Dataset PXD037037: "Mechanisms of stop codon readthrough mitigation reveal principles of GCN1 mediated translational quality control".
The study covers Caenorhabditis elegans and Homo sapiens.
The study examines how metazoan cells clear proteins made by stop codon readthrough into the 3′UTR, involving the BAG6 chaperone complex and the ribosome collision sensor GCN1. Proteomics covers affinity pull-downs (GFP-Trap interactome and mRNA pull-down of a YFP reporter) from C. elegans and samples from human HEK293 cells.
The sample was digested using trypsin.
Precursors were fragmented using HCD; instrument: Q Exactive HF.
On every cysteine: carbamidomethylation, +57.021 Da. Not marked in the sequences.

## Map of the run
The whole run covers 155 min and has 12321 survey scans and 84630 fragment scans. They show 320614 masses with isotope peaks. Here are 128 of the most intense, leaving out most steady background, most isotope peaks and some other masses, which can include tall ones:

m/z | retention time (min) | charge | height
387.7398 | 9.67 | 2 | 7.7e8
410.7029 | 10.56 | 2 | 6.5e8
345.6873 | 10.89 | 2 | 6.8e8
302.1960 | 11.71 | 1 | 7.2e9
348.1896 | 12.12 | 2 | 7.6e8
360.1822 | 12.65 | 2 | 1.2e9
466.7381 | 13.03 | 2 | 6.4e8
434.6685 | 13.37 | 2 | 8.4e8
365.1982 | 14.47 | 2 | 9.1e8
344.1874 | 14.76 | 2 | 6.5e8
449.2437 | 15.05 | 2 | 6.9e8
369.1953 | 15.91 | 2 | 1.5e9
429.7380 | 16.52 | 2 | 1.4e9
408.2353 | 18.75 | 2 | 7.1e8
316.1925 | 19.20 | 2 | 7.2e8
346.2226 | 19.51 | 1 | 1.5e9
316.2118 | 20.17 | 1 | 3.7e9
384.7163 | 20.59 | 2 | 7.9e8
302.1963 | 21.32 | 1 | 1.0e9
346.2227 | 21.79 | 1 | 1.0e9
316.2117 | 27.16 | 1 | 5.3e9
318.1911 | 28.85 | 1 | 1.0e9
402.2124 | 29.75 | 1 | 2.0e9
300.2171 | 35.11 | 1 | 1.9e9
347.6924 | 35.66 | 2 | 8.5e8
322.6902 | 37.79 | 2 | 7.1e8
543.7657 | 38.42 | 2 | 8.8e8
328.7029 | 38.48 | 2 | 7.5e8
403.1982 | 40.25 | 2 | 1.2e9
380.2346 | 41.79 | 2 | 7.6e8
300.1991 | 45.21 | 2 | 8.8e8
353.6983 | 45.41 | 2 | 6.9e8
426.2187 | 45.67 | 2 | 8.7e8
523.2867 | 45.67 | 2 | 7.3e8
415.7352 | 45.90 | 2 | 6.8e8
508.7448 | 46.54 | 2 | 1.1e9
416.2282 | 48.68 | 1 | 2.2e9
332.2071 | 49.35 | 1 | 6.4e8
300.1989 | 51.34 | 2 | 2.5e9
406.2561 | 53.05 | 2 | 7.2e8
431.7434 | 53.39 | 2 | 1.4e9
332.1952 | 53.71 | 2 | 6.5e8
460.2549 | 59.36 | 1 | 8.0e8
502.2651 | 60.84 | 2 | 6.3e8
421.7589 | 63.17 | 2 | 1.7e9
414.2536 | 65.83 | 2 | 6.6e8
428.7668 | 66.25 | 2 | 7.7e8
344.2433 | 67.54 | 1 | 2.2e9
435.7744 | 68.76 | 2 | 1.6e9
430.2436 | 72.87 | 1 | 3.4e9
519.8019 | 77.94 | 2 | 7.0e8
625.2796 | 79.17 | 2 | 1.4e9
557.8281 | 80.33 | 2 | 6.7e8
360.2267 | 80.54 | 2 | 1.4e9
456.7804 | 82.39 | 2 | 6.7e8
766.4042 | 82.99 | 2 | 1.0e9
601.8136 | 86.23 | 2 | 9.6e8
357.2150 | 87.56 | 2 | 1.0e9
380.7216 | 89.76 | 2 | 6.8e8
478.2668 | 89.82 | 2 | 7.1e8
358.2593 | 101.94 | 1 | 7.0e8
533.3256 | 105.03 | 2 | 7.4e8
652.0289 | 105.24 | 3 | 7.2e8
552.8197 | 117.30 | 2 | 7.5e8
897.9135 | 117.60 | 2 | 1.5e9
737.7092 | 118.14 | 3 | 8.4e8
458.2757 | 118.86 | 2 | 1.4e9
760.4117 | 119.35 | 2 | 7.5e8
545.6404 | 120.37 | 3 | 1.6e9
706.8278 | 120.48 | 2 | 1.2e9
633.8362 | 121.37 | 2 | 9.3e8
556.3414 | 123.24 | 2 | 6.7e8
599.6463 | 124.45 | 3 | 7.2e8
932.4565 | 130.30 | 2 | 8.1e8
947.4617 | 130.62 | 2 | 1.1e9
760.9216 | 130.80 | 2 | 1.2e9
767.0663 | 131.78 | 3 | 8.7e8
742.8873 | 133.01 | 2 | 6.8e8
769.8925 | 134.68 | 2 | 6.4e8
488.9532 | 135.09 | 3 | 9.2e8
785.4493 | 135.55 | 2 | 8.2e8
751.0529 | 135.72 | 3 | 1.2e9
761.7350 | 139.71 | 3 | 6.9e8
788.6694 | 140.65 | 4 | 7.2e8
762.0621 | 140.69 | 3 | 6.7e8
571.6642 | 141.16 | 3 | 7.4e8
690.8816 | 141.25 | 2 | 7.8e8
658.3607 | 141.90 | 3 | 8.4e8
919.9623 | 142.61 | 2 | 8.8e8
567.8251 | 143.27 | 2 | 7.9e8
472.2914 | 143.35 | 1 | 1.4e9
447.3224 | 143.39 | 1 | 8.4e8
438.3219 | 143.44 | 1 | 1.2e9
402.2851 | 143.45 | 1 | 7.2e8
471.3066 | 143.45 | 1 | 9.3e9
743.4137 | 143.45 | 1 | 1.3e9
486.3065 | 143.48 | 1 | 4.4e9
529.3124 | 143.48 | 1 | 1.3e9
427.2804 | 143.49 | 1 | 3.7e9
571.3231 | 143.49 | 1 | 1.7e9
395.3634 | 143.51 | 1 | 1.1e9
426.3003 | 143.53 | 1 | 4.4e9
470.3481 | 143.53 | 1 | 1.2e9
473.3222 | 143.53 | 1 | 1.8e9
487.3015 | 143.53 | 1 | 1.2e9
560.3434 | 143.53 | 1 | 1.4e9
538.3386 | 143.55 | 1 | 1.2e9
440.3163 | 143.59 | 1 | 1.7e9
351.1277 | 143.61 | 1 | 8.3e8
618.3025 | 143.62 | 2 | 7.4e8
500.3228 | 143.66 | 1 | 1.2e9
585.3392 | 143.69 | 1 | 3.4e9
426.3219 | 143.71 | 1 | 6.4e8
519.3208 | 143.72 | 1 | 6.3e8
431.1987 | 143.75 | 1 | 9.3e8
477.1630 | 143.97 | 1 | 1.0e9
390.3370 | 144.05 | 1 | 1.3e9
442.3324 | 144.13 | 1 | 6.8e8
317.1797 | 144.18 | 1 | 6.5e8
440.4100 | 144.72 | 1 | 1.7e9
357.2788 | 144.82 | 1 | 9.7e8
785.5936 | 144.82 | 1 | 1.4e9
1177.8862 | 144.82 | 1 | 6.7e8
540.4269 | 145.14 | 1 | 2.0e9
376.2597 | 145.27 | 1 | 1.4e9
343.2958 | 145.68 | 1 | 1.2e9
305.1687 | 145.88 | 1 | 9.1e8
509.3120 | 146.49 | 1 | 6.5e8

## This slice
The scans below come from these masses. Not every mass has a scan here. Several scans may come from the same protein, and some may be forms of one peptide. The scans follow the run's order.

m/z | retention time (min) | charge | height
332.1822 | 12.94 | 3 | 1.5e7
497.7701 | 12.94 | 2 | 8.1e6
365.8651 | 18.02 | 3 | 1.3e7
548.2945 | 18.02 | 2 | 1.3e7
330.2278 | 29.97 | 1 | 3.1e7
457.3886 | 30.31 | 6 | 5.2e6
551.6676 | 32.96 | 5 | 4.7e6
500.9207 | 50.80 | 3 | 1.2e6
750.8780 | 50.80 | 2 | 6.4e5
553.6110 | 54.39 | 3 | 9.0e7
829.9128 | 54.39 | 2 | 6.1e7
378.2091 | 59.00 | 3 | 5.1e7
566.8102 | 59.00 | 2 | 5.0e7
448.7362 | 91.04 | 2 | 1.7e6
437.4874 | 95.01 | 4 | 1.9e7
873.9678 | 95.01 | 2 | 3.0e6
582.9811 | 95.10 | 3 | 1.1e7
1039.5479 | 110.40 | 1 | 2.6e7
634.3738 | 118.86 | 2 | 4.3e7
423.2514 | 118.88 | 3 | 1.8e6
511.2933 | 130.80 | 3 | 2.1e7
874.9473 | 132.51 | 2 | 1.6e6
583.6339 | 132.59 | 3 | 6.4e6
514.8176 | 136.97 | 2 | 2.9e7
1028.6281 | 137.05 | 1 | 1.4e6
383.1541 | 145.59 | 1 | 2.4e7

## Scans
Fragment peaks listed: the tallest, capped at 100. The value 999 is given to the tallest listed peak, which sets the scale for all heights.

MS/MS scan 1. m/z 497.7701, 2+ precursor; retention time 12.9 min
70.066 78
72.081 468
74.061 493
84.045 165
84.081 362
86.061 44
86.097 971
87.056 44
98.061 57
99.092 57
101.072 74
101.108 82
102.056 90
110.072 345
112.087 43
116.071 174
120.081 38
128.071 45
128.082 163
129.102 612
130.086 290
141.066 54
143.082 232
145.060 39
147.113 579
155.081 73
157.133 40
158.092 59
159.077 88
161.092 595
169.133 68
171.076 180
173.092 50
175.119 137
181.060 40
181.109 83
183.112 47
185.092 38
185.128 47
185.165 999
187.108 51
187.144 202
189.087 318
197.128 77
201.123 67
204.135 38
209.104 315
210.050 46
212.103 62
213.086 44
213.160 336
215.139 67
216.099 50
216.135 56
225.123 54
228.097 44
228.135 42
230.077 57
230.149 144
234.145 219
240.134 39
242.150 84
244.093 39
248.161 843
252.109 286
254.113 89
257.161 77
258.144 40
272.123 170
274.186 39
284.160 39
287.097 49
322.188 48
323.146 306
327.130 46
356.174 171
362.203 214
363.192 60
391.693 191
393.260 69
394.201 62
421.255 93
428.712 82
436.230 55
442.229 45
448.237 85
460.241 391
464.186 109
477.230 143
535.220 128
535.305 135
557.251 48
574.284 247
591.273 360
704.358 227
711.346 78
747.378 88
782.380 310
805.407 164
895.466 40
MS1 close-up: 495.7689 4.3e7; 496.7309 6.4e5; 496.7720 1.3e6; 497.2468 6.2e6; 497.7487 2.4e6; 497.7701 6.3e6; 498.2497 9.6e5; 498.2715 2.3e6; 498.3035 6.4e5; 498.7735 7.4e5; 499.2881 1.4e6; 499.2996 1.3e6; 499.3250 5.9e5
Annotated peaks: y1+ = 147.113; y2+ = 248.161; y3+ = 363.192; y4+ = 460.241; y5+ = 574.284; y6+ = 711.346; y6++ = 356.174; y7+ = 782.380; y7++ = 391.693; y8+ = 895.466; y8++ = 448.237; b2+ = 213.160; b4+ = 421.255; b5+ = 535.305; b7+ = 747.378; y1-H2O+ = 129.102; y1-NH3+ = 130.086; y2-H2O+ = 230.149; y4-H2O+ = 442.229; y5-NH3+ = 557.251; a2+ = 185.165; a4+ = 393.260; internal IA-CO = 157.133; internal AH-CO = 181.109; internal PD-CO = 185.092; internal IA = 185.128; internal AH = 209.104; internal NP = 212.103; internal PD = 213.086; internal HN = 252.109; internal IAH = 322.188; internal AHN = 323.146; internal NPD = 327.130; internal IAHN = 436.230; internal HNPD = 464.186; imm. P = 70.066; imm. V = 72.081; imm. T = 74.061; imm. K-NH3 = 84.081; imm. L/I = 86.097; imm. N = 87.056; imm. K = 101.108; imm. H = 110.072
Ranking: {"VIAHNPDTK": "high"}
Protein: Large ribosomal subunit protein uL2 (rpl-8, Q9XVF7)

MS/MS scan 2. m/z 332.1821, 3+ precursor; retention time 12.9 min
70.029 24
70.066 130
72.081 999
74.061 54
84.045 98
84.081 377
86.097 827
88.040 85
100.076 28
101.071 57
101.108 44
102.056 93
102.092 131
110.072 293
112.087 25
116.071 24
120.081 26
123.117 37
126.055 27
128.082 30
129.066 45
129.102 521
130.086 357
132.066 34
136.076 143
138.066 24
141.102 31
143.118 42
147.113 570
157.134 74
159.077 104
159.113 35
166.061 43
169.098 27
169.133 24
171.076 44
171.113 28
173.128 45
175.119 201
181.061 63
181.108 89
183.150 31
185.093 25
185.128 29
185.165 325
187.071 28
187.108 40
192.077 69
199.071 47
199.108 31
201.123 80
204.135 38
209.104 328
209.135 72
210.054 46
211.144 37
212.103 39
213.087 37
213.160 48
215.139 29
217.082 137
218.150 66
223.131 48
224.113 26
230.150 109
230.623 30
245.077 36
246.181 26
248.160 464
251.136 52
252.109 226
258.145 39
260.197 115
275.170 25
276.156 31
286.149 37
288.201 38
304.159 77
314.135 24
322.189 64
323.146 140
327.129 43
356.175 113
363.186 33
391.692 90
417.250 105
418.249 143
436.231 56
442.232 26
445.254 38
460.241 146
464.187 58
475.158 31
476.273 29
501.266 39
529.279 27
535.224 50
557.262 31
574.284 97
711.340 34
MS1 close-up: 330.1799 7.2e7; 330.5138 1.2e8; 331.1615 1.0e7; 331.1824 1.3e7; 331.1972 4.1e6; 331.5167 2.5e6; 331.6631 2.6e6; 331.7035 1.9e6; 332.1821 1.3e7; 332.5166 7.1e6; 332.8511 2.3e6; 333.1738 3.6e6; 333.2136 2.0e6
Same neutral mass as scan 1, at another charge and at about the same time. Recurring here: scan 1's y1+, y2+, y3+, y4+, y5+, y6+, y6++ and y7++.
Annotated peaks: y1+ = 147.113; y1++ = 74.061; y2+ = 248.160; y3+ = 363.186; y4+ = 460.241; y4++ = 230.623; y5+ = 574.284; y6+ = 711.340; y6++ = 356.175; y7++ = 391.692; b2+ = 213.160; y1-H2O+ = 129.102; y1-NH3+ = 130.086; y2-H2O+ = 230.150; y2-NH3++ = 116.071; y4-H2O+ = 442.232; y5-NH3+ = 557.262; a2+ = 185.165; internal IA-CO = 157.134; internal AH-CO = 181.108; internal PD-CO = 185.093; internal IA = 185.128; internal DT-H2O = 199.071; internal AH = 209.104; internal NP = 212.103; internal PD = 213.087; internal DT = 217.082; internal HN-CO = 224.113; internal HN = 252.109; internal PDT = 314.135; internal IAH = 322.189; internal AHN = 323.146; internal NPD = 327.129; internal IAHN = 436.231; internal HNPD = 464.187; imm. P = 70.066; imm. V = 72.081; imm. K-NH3 = 84.081; imm. L/I = 86.097; imm. D = 88.040; imm. K = 101.108; imm. H = 110.072
Ranking: {"VIAHNPDTK": "high"}
Protein: Large ribosomal subunit protein uL2 (rpl-8, Q9XVF7)

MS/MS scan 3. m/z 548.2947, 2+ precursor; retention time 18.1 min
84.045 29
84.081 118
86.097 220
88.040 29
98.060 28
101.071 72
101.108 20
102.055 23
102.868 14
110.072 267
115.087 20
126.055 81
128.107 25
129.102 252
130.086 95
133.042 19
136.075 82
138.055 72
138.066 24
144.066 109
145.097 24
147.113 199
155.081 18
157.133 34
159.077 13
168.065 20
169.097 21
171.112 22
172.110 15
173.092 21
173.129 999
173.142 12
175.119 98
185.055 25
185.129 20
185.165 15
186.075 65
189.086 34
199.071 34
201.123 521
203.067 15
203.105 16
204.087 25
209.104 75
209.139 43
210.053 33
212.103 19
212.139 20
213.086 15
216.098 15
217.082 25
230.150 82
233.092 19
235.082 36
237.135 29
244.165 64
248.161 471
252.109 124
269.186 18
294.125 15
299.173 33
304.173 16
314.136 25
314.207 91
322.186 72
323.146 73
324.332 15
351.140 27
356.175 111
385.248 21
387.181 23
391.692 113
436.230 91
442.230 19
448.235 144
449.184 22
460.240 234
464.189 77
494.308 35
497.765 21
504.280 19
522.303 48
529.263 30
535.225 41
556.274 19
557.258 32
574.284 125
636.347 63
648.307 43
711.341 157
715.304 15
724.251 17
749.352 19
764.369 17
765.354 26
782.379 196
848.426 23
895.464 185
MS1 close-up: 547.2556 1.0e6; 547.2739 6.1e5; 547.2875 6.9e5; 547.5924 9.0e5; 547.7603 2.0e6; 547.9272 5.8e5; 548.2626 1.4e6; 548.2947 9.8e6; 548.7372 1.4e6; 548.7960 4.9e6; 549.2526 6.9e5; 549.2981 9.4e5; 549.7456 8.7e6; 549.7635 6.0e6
Against scan 1, this peptide measures about 101.05 Da heavier. The peaks in common include scan 1's y4+, y5+, y6+, y6++, y7+, y7++, y8+ and y8++. Shifted by that mass: that scan's b2+ to 314.207 (b3+ here), b4+ to 522.303 (b5+ here), b5+ to 636.347 (b6+ here), b7+ to 848.426 (b8+ here).
Annotated peaks: y1+ = 147.113; y2+ = 248.161; y4+ = 460.240; y5+ = 574.284; y6+ = 711.341; y6++ = 356.175; y7+ = 782.379; y7++ = 391.692; y8+ = 895.464; y8++ = 448.235; y9++ = 497.765; b2+ = 201.123; b3+ = 314.207; b4+ = 385.248; b5+ = 522.303; b6+ = 636.347; b8+ = 848.426; y1-H2O+ = 129.102; y1-NH3+ = 130.086; y2-H2O+ = 230.150; y4-H2O+ = 442.230; y5-H2O+ = 556.274; y5-NH3+ = 557.258; y7-H2O+ = 764.369; y7-NH3+ = 765.354; a2+ = 173.129; a5+ = 494.308; internal IA-CO = 157.133; internal IA = 185.129; internal DT-CO = 189.086; internal DT-H2O = 199.071; internal AH = 209.104; internal NP = 212.103; internal PD = 213.086; internal DT = 217.082; internal HN = 252.109; internal PDT = 314.136; internal IAH = 322.186; internal AHN = 323.146; internal IAHN = 436.230; internal HNPD = 464.189; imm. K-NH3 = 84.081; imm. L/I = 86.097; imm. D = 88.040; imm. K = 101.108; imm. H = 110.072
Ranking: {"TVIAHNPDTK": "high"}
Protein: Large ribosomal subunit protein uL2 (rpl-8, Q9XVF7)

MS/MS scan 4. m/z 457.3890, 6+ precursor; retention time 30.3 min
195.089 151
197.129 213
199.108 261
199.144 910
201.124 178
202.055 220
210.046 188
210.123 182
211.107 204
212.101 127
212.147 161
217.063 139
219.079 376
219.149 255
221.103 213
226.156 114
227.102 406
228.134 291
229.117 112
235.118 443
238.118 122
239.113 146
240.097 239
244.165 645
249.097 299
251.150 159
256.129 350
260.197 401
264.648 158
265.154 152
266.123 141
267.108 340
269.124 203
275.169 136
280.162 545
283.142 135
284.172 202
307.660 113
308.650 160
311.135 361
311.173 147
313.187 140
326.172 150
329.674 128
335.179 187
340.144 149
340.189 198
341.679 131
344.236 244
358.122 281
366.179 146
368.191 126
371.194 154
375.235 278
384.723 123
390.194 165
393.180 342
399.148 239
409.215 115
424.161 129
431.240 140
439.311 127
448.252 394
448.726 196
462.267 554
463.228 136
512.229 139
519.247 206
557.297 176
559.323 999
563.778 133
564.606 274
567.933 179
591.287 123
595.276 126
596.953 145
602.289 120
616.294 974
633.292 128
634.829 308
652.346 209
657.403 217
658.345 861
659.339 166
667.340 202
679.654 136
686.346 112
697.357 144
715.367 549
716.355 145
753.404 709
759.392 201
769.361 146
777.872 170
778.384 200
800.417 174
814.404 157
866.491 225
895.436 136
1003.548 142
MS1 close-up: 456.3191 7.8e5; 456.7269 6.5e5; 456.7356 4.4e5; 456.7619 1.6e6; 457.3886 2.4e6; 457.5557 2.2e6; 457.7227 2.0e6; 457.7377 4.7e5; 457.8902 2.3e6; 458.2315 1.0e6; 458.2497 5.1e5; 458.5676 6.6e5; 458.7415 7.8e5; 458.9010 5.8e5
Annotated peaks: y3+ = 375.235; y4+ = 462.267; y5+ = 559.323; y5++ = 280.162; y7+ = 753.404; y8+ = 866.491; y9+ = 1003.548; y11++ = 634.829; y15++ = 777.872; y16+++ = 564.606; y17+++ = 596.953; b3+ = 228.134; y7-H2O++ = 368.191; y10-H2O++ = 557.297; y15-NH3++ = 769.361; b3-H2O+ = 210.123; b4-CH4SO+ = 311.173; internal PVE = 326.172; internal VEH = 366.179; internal PVEH = 463.228
Ranking: {"GVAM[Oxidation]NPVEHPHGGGN[Deamidated]HQHIGHPSTVR": "low", "GVAMNPVEHP[Oxidation]HGGGN[Deamidated]HQHIGHPSTVR": "very low", "GVAMNP[Oxidation]VEHPHGGGN[Deamidated]HQHIGHPSTVR": "very low", "GVAM[Oxidation]N[Deamidated]PVEHPHGGGNHQHIGHPSTVR": "very low"}
Positional isomers that this scan does not fully resolve.
Protein: Large ribosomal subunit protein uL2 (rpl-8, Q9XVF7), if the peptide is right

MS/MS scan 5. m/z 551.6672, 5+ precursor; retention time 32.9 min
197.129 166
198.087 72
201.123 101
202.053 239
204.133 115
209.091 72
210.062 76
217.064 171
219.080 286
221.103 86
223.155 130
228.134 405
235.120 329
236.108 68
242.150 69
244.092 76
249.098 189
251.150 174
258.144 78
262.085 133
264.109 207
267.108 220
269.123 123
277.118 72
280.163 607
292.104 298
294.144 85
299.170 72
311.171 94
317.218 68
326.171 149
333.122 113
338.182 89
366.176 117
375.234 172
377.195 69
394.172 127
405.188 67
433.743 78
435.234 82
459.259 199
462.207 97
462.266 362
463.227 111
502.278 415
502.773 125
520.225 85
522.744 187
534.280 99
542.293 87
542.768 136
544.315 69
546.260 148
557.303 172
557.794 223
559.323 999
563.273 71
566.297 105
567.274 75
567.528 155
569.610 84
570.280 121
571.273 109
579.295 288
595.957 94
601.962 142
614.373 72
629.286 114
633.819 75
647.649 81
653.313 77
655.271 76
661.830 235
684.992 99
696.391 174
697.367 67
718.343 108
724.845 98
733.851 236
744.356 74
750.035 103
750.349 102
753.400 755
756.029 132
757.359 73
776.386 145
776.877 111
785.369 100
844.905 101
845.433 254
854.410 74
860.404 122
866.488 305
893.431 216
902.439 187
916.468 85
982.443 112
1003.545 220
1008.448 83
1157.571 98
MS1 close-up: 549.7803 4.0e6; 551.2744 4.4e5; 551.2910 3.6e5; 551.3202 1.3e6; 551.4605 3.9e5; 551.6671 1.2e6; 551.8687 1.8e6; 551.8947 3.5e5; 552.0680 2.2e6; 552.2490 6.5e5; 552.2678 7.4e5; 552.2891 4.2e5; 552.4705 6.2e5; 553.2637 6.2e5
Annotated peaks: y3+ = 375.234; y4+ = 462.266; y5+ = 559.323; y5++ = 280.163; y7+ = 753.400; y8+ = 866.488; y8++ = 433.743; y9+ = 1003.545; y9++ = 502.278; y10++ = 566.297; y17++ = 902.439; y17+++ = 601.962; y18+++ = 647.649; y21+++ = 756.029; b3+ = 228.134; y5-NH3+ = 542.293; y10-H2O++ = 557.303; y10-NH3++ = 557.794; y17-H2O++ = 893.431; b4-CH4SO+ = 311.171; internal PVE = 326.171; internal AM[Oxidation]N = 333.122; internal VEH = 366.176; internal PVEH = 463.227
Ranking: {"GVAM[Oxidation]NPVEHP[Oxidation]HGGGNHQHIGHPSTVR": "very low", "GVAM[Oxidation]NPVEHPHGGGNH[Oxidation]QHIGHPSTVR": "very low", "GVAM[Oxidation]NPVEHPH[Oxidation]GGGNHQHIGHPSTVR": "very low", "GVAMNP[Oxidation]VEHP[Oxidation]HGGGNHQHIGHPSTVR": "very low"}
Positional isomers that this scan does not fully resolve.
Protein: Large ribosomal subunit protein uL2 (rpl-8, Q9XVF7), if the peptide is right

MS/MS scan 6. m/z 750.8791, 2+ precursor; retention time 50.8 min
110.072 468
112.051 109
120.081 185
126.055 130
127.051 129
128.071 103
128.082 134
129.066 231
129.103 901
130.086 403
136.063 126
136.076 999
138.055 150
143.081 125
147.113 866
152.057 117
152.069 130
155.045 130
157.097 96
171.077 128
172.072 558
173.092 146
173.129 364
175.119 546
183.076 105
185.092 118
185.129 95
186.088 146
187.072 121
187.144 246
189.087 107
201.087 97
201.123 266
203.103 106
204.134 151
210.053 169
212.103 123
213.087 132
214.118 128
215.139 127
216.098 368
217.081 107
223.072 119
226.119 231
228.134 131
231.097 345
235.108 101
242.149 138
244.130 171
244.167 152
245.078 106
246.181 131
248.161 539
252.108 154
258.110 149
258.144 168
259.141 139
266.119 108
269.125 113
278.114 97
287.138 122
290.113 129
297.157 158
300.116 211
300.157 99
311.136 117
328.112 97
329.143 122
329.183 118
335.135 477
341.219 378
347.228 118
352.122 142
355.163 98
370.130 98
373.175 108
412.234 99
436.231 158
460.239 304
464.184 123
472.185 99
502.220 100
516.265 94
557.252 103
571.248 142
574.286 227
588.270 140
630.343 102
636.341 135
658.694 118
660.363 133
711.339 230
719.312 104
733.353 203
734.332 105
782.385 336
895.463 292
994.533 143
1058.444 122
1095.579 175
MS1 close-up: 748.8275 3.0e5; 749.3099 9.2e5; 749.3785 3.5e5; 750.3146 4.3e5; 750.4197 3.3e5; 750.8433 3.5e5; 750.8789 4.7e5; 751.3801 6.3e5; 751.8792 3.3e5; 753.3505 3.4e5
Compared with scan 3, the neutral mass is about 405.17 Da heavier. The peaks in common include scan 3's y1+, y2+, y4+, y5+, y6+, y7+ and y8+.
Annotated peaks: y1+ = 147.113; y2+ = 248.161; y4+ = 460.239; y5+ = 574.286; y6+ = 711.339; y7+ = 782.385; y8+ = 895.463; y9+ = 994.533; y10+ = 1095.579; b2+ = 172.072; b3+ = 335.135; y1-H2O+ = 129.103; y1-NH3+ = 130.086; y5-NH3+ = 557.252; b2-NH3+ = 155.045; internal IAHN = 436.231; imm. H = 110.072; imm. Y = 136.076
Ranking: {"GNYATVIAHNPDTK": "high"}
Protein: Large ribosomal subunit protein uL2 (rpl-8, Q9XVF7)

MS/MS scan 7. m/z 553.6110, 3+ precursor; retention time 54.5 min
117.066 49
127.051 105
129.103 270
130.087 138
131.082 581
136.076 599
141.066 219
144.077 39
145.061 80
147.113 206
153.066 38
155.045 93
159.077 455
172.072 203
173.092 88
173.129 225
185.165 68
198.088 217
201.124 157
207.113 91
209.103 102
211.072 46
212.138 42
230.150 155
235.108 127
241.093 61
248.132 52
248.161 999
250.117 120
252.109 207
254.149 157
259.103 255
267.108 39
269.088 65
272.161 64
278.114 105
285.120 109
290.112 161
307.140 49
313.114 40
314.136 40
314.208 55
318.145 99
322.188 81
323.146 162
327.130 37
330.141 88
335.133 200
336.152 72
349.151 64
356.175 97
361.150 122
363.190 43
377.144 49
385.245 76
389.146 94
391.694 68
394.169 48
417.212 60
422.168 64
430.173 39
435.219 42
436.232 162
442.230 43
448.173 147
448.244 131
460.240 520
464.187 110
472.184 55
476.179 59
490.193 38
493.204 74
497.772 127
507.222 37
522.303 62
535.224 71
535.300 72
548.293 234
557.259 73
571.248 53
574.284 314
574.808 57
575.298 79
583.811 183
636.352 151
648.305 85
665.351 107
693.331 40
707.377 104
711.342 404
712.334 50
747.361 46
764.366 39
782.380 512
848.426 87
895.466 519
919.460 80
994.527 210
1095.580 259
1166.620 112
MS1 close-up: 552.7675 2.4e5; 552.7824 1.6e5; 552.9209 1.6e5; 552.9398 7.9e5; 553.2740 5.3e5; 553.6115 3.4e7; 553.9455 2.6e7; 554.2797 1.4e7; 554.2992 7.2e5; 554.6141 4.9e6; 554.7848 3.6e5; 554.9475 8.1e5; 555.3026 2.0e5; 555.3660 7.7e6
Against scan 6, the neutral mass is about 158.07 Da heavier. Recurring here: scan 6's y2+, y4+, y5+, y6+, y7+, y8+, y9+ and y10+. Moved by the same mass: scan 6's b2+ to 330.141 (b4+ here), b3+ to 493.204 (b5+ here).
Annotated peaks: y1+ = 147.113; y2+ = 248.161; y3+ = 363.190; y4+ = 460.240; y5+ = 574.284; y6+ = 711.342; y6++ = 356.175; y7+ = 782.380; y7++ = 391.694; y8+ = 895.466; y9+ = 994.527; y9++ = 497.772; y10+ = 1095.580; y10++ = 548.293; y11+ = 1166.620; y11++ = 583.811; y12++ = 665.351; b2+ = 159.077; b4+ = 330.141; b5+ = 493.204; b8+ = 764.366; y1-H2O+ = 129.103; y1-NH3+ = 130.087; y2-H2O+ = 230.150; y3-H2O++ = 173.092; y4-H2O+ = 442.230; y5-NH3+ = 557.259; y6-H2O+ = 693.331; y11-H2O++ = 574.808; y11-NH3++ = 575.298; b2-H2O+ = 141.066; b3-H2O+ = 198.088; b4-NH3+ = 313.114; b5-NH3+ = 476.179; a2+ = 131.082; internal SG-CO = 117.066; internal SG-H2O = 127.051; internal GN-CO = 144.077; internal SG = 145.061; internal GN = 172.072; internal TV-CO = 173.129; internal TV = 201.124; internal YA-CO = 207.113; internal AH = 209.103; internal YA = 235.108; internal SGN-H2O = 241.093; internal NY-CO = 250.117; internal HN = 252.109; internal ATV-H2O = 254.149; internal SGN = 259.103; internal ATV = 272.161; internal NY = 278.114; internal PDT = 314.136; internal TVI = 314.208; internal IAH = 322.188; internal AHN = 323.146; internal NPD = 327.130; internal GNY = 335.133; internal NYA = 349.151; internal ATVI = 385.245; internal SGNY = 422.168; internal IAHN = 436.232; internal HNPD = 464.187; imm. Y = 136.076
Ranking: {"ASGNYATVIAHNPDTK": "high"}
Protein: Large ribosomal subunit protein uL2 (rpl-8, Q9XVF7)

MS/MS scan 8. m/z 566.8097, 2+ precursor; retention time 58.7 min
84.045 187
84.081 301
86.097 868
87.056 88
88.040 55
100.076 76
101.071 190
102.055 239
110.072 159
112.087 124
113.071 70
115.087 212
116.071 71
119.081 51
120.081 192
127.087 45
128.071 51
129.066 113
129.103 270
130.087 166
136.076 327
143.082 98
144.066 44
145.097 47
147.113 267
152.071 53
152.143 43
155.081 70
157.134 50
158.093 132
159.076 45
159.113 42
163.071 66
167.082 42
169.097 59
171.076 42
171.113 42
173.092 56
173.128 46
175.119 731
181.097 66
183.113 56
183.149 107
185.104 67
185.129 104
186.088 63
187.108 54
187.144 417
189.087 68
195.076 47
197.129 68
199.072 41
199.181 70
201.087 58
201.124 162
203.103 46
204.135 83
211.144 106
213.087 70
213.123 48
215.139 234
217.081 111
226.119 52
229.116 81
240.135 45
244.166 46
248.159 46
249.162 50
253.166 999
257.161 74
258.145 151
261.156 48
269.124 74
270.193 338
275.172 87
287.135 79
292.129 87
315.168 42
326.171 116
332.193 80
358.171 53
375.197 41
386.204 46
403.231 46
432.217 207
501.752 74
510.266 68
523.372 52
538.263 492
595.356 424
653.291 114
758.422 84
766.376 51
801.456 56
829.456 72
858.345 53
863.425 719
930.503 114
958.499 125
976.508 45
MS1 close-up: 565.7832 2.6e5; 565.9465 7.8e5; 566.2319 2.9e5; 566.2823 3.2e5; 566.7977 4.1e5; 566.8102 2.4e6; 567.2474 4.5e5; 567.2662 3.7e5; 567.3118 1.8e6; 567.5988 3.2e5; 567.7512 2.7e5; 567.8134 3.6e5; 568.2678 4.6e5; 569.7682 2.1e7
Annotated peaks: y1+ = 175.119; y3+ = 375.197; y4+ = 538.263; y5+ = 653.291; y6+ = 766.376; y7+ = 863.425; y7++ = 432.217; y8++ = 510.266; b2+ = 270.193; b5+ = 595.356; b6+ = 758.422; b7+ = 829.456; b8+ = 958.499; y1-NH3+ = 158.093; y2-NH3+ = 287.135; y3-NH3+ = 358.171; y8-NH3++ = 501.752; b2-NH3+ = 253.166; a7+ = 801.456; a8+ = 930.503; internal AE-CO = 173.092; internal PL-CO = 183.149; internal AE = 201.087; internal LD-CO = 201.124; internal PL = 211.144; internal LD = 229.116; internal PLD = 326.171; imm. E-H2O = 84.045; imm. L/I = 86.097; imm. D = 88.040; imm. E = 102.055; imm. R-NH3 = 112.087; imm. Y = 136.076
Ranking: {"LRPLDYAER": "high"}
Protein: Large ribosomal subunit protein uL2 (rpl-8, Q9XVF7)

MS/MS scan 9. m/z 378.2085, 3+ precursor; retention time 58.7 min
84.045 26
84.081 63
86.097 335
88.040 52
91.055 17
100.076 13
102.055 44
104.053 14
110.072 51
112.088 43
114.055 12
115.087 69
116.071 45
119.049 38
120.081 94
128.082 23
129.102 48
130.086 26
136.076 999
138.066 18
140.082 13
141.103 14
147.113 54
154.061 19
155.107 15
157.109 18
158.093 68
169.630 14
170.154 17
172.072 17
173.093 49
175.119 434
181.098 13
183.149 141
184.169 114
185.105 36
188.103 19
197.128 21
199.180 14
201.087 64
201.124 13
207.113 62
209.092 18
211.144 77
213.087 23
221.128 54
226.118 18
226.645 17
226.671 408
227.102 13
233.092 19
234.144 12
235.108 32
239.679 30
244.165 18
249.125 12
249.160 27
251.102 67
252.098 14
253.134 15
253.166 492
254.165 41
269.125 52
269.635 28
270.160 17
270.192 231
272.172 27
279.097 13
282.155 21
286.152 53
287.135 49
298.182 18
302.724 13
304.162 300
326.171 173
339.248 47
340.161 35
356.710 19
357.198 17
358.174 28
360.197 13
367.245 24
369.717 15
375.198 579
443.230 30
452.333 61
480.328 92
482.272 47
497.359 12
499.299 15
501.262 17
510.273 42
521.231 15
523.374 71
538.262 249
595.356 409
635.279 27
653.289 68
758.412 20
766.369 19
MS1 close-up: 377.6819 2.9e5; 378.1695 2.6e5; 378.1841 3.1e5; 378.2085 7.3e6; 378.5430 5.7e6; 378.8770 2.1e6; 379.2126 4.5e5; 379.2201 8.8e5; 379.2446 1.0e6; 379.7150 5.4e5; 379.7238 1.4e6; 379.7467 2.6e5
Same neutral mass as scan 8, in a different charge state and at about the same time. Shared peaks include that scan's b5+, b6+, y1+, y3+, y4+, y5+, y6+ and y8++.
Annotated peaks: y1+ = 175.119; y2+ = 304.162; y3+ = 375.198; y3++ = 188.103; y4+ = 538.262; y4++ = 269.635; y5+ = 653.289; y6+ = 766.369; y8++ = 510.273; b2+ = 270.192; b3+ = 367.245; b4+ = 480.328; b5+ = 595.356; b5++ = 298.182; b6+ = 758.412; y1-H2O+ = 157.109; y1-NH3+ = 158.093; y2-H2O+ = 286.152; y2-NH3+ = 287.135; y3-NH3+ = 358.174; y4-NH3+ = 521.231; y5-H2O+ = 635.279; y8-H2O++ = 501.262; b2-NH3+ = 253.166; a3+ = 339.248; a4+ = 452.333; internal AE-CO = 173.093; internal PL-CO = 183.149; internal AE = 201.087; internal YA-CO = 207.113; internal PL = 211.144; internal YA = 235.108; internal DY-CO = 251.102; internal DY = 279.097; internal PLD = 326.171; internal RPLD = 482.272; imm. E-H2O = 84.045; imm. L/I = 86.097; imm. D = 88.040; imm. E = 102.055; imm. R-NH3 = 112.088; imm. Y = 136.076
Ranking: {"LRPLDYAER": "high"}
Protein: Large ribosomal subunit protein uL2 (rpl-8, Q9XVF7)

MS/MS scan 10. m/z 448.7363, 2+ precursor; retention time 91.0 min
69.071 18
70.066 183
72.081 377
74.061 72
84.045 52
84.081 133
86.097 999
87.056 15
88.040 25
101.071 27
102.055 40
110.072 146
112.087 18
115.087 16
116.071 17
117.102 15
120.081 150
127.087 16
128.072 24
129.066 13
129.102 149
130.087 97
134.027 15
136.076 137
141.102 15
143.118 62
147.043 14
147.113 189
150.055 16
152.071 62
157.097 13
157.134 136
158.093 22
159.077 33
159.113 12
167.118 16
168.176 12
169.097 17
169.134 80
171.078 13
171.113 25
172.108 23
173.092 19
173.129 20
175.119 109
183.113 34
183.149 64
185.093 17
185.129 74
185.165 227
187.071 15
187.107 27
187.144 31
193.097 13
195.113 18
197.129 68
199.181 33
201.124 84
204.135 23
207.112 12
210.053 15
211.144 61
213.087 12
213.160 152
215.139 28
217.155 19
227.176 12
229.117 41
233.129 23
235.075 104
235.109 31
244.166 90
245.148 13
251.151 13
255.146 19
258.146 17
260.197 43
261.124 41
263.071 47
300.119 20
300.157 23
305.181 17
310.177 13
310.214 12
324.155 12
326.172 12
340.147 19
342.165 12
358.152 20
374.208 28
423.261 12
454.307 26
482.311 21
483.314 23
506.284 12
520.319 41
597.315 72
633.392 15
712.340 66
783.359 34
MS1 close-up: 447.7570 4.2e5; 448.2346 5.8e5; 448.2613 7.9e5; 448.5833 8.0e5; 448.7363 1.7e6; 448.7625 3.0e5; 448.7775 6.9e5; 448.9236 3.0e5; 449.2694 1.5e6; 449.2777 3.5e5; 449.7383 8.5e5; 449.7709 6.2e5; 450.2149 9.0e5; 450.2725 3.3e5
Annotated peaks: y1+ = 175.119; y5+ = 597.315; y6+ = 712.340; b2+ = 185.129; b3+ = 300.157; y1-NH3+ = 158.093; b2-H2O+ = 167.118; a2+ = 157.134; imm. L/I = 86.097; imm. D = 88.040; imm. R-NH3 = 112.087; imm. F = 120.081
Ranking: {"LADFGFAR": "very low", "IADFGFAR": "very low"}
I/L variants: identical fragment masses.
Protein: Serine/threonine-protein kinase unc-51 (unc-51, Q23023) (or a close relative), if the peptide is right

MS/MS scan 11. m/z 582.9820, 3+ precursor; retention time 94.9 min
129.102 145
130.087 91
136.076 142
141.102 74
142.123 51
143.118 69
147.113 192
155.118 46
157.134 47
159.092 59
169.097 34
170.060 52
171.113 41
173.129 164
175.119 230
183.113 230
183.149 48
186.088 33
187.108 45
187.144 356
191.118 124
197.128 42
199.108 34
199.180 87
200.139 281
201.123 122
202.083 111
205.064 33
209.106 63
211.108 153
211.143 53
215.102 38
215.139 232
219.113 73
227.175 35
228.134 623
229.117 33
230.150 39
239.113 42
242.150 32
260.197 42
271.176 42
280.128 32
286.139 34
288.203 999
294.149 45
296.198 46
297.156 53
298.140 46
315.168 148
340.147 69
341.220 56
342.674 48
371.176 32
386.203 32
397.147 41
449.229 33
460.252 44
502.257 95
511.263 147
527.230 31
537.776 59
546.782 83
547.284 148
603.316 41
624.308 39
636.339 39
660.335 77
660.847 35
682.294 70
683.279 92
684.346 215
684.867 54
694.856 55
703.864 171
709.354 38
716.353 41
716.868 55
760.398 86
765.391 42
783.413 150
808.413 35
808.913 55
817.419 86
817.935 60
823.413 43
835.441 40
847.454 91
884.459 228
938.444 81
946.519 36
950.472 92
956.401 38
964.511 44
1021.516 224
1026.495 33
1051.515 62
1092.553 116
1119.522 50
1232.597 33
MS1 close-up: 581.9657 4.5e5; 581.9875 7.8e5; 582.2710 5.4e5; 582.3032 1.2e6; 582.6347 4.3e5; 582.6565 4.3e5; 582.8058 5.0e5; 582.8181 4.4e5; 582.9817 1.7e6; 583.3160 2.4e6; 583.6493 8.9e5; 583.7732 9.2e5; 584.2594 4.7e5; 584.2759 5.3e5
Annotated peaks: y1+ = 175.119; y2+ = 288.203; y4+ = 460.252; y5+ = 547.284; y6+ = 684.346; y6++ = 342.674; y7+ = 783.413; y8+ = 884.459; y9+ = 1021.516; y9++ = 511.263; y10+ = 1092.553; y10++ = 546.782; y11++ = 603.316; y13++ = 703.864; y14++ = 760.398; y15++ = 817.419; b2+ = 228.134; b3+ = 341.220; b9+ = 964.511; y2-NH3+ = 271.176; y3-NH3+ = 386.203; y7-H2O+ = 765.391; y9-H2O++ = 502.257; y10-H2O++ = 537.776; y13-H2O++ = 694.856; y15-H2O++ = 808.413; y15-NH3++ = 808.913; b2-NH3+ = 211.108; b9-H2O+ = 946.519; a2+ = 200.139; internal LS-CO = 173.129; internal LS-H2O = 183.113; internal LS = 201.123; internal SN = 202.083; internal DL = 229.117; internal HT = 239.113; internal GDL = 286.139; internal NLS-H2O = 297.156; internal NLS = 315.168; internal HSGD = 397.147
Ranking: {"INLSNLAHTVHSGDLR": "high"}
Protein: Chromatin target of PRMT1 protein C-terminal domain-containing protein (aly-1, Q17561)

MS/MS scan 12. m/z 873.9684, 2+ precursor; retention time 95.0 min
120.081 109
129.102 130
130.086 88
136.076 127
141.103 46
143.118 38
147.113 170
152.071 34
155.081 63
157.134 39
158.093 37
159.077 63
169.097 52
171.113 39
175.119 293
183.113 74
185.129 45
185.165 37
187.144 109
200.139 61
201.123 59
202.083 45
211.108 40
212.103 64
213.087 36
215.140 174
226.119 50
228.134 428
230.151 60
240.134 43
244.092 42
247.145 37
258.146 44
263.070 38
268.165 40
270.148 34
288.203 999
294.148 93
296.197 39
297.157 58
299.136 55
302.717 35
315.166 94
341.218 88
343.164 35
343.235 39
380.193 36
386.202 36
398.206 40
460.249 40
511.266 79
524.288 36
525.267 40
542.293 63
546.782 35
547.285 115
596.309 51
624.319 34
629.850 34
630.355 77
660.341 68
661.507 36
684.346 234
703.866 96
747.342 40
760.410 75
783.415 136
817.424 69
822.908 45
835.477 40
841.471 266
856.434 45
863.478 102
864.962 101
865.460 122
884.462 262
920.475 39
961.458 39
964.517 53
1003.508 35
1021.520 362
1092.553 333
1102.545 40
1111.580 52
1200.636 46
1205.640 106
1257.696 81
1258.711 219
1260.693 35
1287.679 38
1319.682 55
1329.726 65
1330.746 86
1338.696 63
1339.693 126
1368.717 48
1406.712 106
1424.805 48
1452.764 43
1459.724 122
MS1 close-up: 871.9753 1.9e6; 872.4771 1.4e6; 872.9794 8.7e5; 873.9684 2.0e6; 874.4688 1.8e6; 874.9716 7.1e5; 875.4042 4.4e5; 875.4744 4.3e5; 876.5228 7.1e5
Same neutral mass as scan 11, at another charge and at about the same time. The peaks in common include that scan's y8+, y9+, y9++, y10+, y10++, y13++, y14++ and y15++.
Annotated peaks: y1+ = 175.119; y2+ = 288.203; y4+ = 460.249; y5+ = 547.285; y6+ = 684.346; y7+ = 783.415; y8+ = 884.462; y9+ = 1021.520; y9++ = 511.266; y10+ = 1092.553; y10++ = 546.782; y11+ = 1205.640; y12+ = 1319.682; y12++ = 660.341; y13+ = 1406.712; y13++ = 703.866; y14++ = 760.410; y15++ = 817.424; b2+ = 228.134; b3+ = 341.218; b5+ = 542.293; b8+ = 863.478; b9+ = 964.517; b11+ = 1200.636; b12+ = 1287.679; b14+ = 1459.724; y1-NH3+ = 158.093; y3-NH3+ = 386.202; y9-H2O+ = 1003.508; b2-NH3+ = 211.108; b5-H2O+ = 524.288; b5-NH3+ = 525.267; a2+ = 200.139; a8+ = 835.477; p-H2O++ = 864.962; p-NH3++ = 865.460; internal LA-CO = 157.134; internal LS-H2O = 183.113; internal LA = 185.129; internal LS = 201.123; internal SN = 202.083; internal NLS-H2O = 297.157; internal NLS = 315.166
Ranking: {"INLSNLAHTVHSGDLR": "high"}
Protein: Chromatin target of PRMT1 protein C-terminal domain-containing protein (aly-1, Q17561)

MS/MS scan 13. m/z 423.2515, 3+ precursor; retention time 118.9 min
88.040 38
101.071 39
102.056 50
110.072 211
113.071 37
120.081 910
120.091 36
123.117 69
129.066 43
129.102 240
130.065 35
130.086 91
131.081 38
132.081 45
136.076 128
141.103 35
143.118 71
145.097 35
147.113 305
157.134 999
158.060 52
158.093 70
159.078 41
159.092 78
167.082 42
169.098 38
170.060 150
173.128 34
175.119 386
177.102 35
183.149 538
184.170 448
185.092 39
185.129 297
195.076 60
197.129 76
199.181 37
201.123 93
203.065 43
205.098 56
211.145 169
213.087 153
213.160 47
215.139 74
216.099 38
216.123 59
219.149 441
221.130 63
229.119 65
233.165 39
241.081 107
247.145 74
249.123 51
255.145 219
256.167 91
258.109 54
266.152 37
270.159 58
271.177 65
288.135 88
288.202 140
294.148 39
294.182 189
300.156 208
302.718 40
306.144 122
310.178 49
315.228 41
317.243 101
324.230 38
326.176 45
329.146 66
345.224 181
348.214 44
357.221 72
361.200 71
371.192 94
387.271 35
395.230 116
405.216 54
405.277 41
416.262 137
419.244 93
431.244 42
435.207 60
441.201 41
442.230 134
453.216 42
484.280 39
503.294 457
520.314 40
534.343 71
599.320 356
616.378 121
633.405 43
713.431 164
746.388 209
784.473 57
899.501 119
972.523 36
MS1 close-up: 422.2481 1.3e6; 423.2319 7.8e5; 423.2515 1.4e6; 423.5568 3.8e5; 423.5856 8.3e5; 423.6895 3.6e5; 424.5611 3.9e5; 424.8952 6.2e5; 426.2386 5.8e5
Annotated peaks: y1+ = 175.119; y2+ = 288.202; y3+ = 345.224; y4+ = 416.262; y5+ = 503.294; y6+ = 616.378; y7+ = 713.431; y7++ = 357.221; y8+ = 784.473; y9+ = 899.501; b2+ = 185.129; b3+ = 256.167; b5+ = 484.280; y1-NH3+ = 158.093; y2-NH3+ = 271.177; y7-H2O++ = 348.214; a2+ = 157.134; internal SAG = 216.099; internal AID = 300.156; internal AIDA = 371.192; imm. D = 88.040
Ranking: {"AIAIDAPLSAGIR": "high"}
Protein: Chromatin target of PRMT1 protein C-terminal domain-containing protein (aly-1, Q17561)

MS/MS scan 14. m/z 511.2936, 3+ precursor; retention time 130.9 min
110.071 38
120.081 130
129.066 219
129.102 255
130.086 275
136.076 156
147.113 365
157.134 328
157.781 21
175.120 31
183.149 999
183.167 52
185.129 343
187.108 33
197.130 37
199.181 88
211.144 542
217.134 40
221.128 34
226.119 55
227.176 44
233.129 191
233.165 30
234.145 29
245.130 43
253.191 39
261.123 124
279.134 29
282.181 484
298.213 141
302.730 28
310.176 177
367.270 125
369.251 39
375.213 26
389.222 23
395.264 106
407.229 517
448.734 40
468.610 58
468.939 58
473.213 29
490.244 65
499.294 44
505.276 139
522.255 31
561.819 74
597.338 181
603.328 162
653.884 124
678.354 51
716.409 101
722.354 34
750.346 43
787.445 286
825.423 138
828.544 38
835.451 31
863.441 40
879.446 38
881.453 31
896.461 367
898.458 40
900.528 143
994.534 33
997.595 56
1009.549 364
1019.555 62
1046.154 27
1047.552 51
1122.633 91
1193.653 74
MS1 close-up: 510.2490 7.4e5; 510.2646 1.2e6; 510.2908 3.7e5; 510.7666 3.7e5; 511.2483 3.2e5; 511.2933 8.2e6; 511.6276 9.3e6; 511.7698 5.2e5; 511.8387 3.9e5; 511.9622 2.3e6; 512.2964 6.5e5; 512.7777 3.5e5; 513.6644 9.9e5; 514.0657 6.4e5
Annotated peaks: y1+ = 147.113; y2+ = 310.176; y3+ = 407.229; y4+ = 522.255; y5+ = 678.354; y6+ = 825.423; y7+ = 896.461; y7++ = 448.734; y8+ = 1009.549; y8++ = 505.276; y9+ = 1122.633; y9++ = 561.819; y10++ = 597.338; y11++ = 653.884; b2+ = 129.066; b3+ = 226.119; y1-H2O+ = 129.102; y1-NH3+ = 130.086; internal LA-CO = 157.134; internal PL-CO = 183.149; internal LA = 185.129; internal II-CO = 199.181; internal PL = 211.144; internal II = 227.176; internal PY-CO = 233.129; internal PY = 261.123; internal APL = 282.181; internal LAI = 298.213; internal AIIA = 369.251; internal AFR = 375.213; internal PLAI = 395.264; internal AFRD = 490.244; imm. F = 120.081; imm. Y = 136.076
Ranking: {"GAPLAIIAFRDPYK": "high"}
Protein: Large ribosomal subunit protein uL2 (rpl-8, Q9XVF7)

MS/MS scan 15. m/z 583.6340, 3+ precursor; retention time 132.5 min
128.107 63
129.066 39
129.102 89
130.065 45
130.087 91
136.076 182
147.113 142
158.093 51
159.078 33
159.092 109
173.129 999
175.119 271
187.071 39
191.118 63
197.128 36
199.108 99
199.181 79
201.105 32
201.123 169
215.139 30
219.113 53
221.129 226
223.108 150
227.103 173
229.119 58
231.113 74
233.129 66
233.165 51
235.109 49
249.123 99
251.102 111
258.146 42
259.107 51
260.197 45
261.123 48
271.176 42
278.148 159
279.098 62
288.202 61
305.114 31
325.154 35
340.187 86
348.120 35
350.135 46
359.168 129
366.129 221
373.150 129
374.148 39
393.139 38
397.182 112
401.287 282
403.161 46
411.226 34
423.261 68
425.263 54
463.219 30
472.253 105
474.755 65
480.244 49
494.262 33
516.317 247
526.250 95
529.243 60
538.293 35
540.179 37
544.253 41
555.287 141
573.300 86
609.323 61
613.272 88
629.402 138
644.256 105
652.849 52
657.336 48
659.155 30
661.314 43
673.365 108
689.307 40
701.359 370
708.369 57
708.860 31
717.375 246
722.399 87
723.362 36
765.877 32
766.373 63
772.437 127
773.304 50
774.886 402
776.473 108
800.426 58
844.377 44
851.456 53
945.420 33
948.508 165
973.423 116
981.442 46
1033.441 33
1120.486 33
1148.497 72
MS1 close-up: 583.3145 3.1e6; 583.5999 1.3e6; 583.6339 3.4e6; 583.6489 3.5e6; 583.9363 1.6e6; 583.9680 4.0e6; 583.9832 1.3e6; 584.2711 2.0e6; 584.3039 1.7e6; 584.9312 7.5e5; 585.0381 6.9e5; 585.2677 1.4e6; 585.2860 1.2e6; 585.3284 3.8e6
Annotated peaks: y1+ = 175.119; y2+ = 288.202; y3+ = 401.287; y4+ = 516.317; y5+ = 629.402; y6+ = 776.473; y10++ = 652.849; y11++ = 717.375; y12++ = 774.886; b2+ = 201.123; b7+ = 844.377; b8+ = 973.423; b9+ = 1120.486; y1-NH3+ = 158.093; y2-NH3+ = 271.176; y11-H2O++ = 708.369; y11-NH3++ = 708.860; y12-H2O++ = 765.877; y12-NH3++ = 766.373; a2+ = 173.129
Ranking: {"SIDERQDEFIDLLR": "high"}
Protein: Peptidase M20 dimerisation domain-containing protein (CELE_Y71H2AM.11, Q9BL46)

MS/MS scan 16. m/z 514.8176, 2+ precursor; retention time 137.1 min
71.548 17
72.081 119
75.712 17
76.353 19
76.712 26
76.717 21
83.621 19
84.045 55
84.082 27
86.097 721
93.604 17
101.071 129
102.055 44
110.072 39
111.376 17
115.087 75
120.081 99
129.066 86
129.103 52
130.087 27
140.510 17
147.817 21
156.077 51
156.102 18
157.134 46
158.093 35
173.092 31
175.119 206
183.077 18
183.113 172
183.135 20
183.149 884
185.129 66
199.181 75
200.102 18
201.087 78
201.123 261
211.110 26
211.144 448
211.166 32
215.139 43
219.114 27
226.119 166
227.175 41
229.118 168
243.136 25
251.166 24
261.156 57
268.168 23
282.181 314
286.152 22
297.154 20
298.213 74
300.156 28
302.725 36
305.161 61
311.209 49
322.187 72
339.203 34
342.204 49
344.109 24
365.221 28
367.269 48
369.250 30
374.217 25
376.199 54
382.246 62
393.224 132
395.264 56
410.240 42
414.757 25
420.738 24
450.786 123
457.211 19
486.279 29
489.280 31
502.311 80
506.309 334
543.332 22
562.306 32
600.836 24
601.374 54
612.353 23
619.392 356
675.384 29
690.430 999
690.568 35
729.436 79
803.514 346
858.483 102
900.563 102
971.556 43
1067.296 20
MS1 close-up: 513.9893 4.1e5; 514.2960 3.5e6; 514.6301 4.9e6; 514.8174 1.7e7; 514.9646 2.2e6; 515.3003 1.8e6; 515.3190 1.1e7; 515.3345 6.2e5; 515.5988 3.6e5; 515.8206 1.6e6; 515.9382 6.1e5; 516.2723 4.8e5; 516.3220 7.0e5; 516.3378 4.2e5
Compared with scan 14, this peptide measures about 503.24 Da lighter. The peaks in common include scan 14's b2+ and b3+. Moved by the same mass: that scan's y5+ to 175.119 (y1+ here), y6+ to 322.187 (y2+ here), y7+ to 393.224 (y3+ here), y8+ to 506.309 (y4+ here), y9+ to 619.392 (y5+ here).
Annotated peaks: y1+ = 175.119; y2+ = 322.187; y3+ = 393.224; y4+ = 506.309; y5+ = 619.392; y6+ = 690.430; y7+ = 803.514; y8+ = 900.563; y8++ = 450.786; b2+ = 129.066; b3+ = 226.119; b4+ = 339.203; b5+ = 410.240; y1-NH3+ = 158.093; y2-NH3+ = 305.161; y3-NH3+ = 376.199; y4-NH3+ = 489.280; a2+ = 101.071; a4+ = 311.209; a5+ = 382.246; internal LA-CO = 157.134; internal PL-CO = 183.149; internal LA = 185.129; internal II-CO = 199.181; internal PL = 211.144; internal AF = 219.114; internal II = 227.175; internal APL = 282.181; internal LAI = 298.213; internal AIIA = 369.250; internal PLAI = 395.264; imm. L/I = 86.097; imm. F = 120.081
Ranking: {"GAPLAIIAFR": "high"}
Protein: Large ribosomal subunit protein uL2 (rpl-8, Q9XVF7)

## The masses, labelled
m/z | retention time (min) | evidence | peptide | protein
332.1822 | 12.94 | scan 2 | VIAHNPDTK | rpl-8
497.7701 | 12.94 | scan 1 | VIAHNPDTK | rpl-8
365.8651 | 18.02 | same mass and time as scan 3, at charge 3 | TVIAHNPDTK | rpl-8
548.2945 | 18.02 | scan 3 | TVIAHNPDTK | rpl-8
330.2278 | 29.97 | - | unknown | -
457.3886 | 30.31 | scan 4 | GVAM[Oxidation]NPVEHPHGGGN[Deamidated]HQHIGHPSTVR (only a guess) | rpl-8, if the peptide is right
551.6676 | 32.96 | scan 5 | GVAM[Oxidation]NPVEHP[Oxidation]HGGGNHQHIGHPSTVR (only a guess) | rpl-8, if the peptide is right
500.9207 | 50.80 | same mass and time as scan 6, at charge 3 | GNYATVIAHNPDTK | rpl-8
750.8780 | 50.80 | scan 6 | GNYATVIAHNPDTK | rpl-8
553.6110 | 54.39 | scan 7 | ASGNYATVIAHNPDTK | rpl-8
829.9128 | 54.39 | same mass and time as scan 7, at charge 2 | ASGNYATVIAHNPDTK | rpl-8
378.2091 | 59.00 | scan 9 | LRPLDYAER | rpl-8
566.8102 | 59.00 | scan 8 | LRPLDYAER | rpl-8
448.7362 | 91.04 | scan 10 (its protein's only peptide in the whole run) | LADFGFAR (only a guess) | unc-51 (or a close relative), if the peptide is right (rests on one peptide)
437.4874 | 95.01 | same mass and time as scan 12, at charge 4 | INLSNLAHTVHSGDLR | aly-1
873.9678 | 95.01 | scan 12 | INLSNLAHTVHSGDLR | aly-1
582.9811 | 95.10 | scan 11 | INLSNLAHTVHSGDLR | aly-1
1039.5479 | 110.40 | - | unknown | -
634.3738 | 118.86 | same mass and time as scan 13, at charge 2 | AIAIDAPLSAGIR | aly-1
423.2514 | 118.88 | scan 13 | AIAIDAPLSAGIR | aly-1
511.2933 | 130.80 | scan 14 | GAPLAIIAFRDPYK | rpl-8
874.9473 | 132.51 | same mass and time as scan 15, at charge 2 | SIDERQDEFIDLLR | Peptidase M20 dimerisation domain-containing protein (Q9BL46)
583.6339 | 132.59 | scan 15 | SIDERQDEFIDLLR | Peptidase M20 dimerisation domain-containing protein (Q9BL46)
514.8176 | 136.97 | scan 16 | GAPLAIIAFR | rpl-8
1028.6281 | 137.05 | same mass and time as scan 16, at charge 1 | GAPLAIIAFR | rpl-8
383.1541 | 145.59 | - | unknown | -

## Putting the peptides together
- Scans 1, 2, 3, 6, 7, 8, 9, 14 and 16: 7 peptides of Large ribosomal subunit protein uL2 (rpl-8, Q9XVF7). These scans cover residues 29-37, 55-68 and 129-144 of its 260 residues. Scans 4 and 5 may belong here too.
- Scans 11, 12 and 13: 2 peptides of Chromatin target of PRMT1 protein C-terminal domain-containing protein (aly-1, Q17561). These scans cover residues 4-16 and 74-89 of its 223 residues.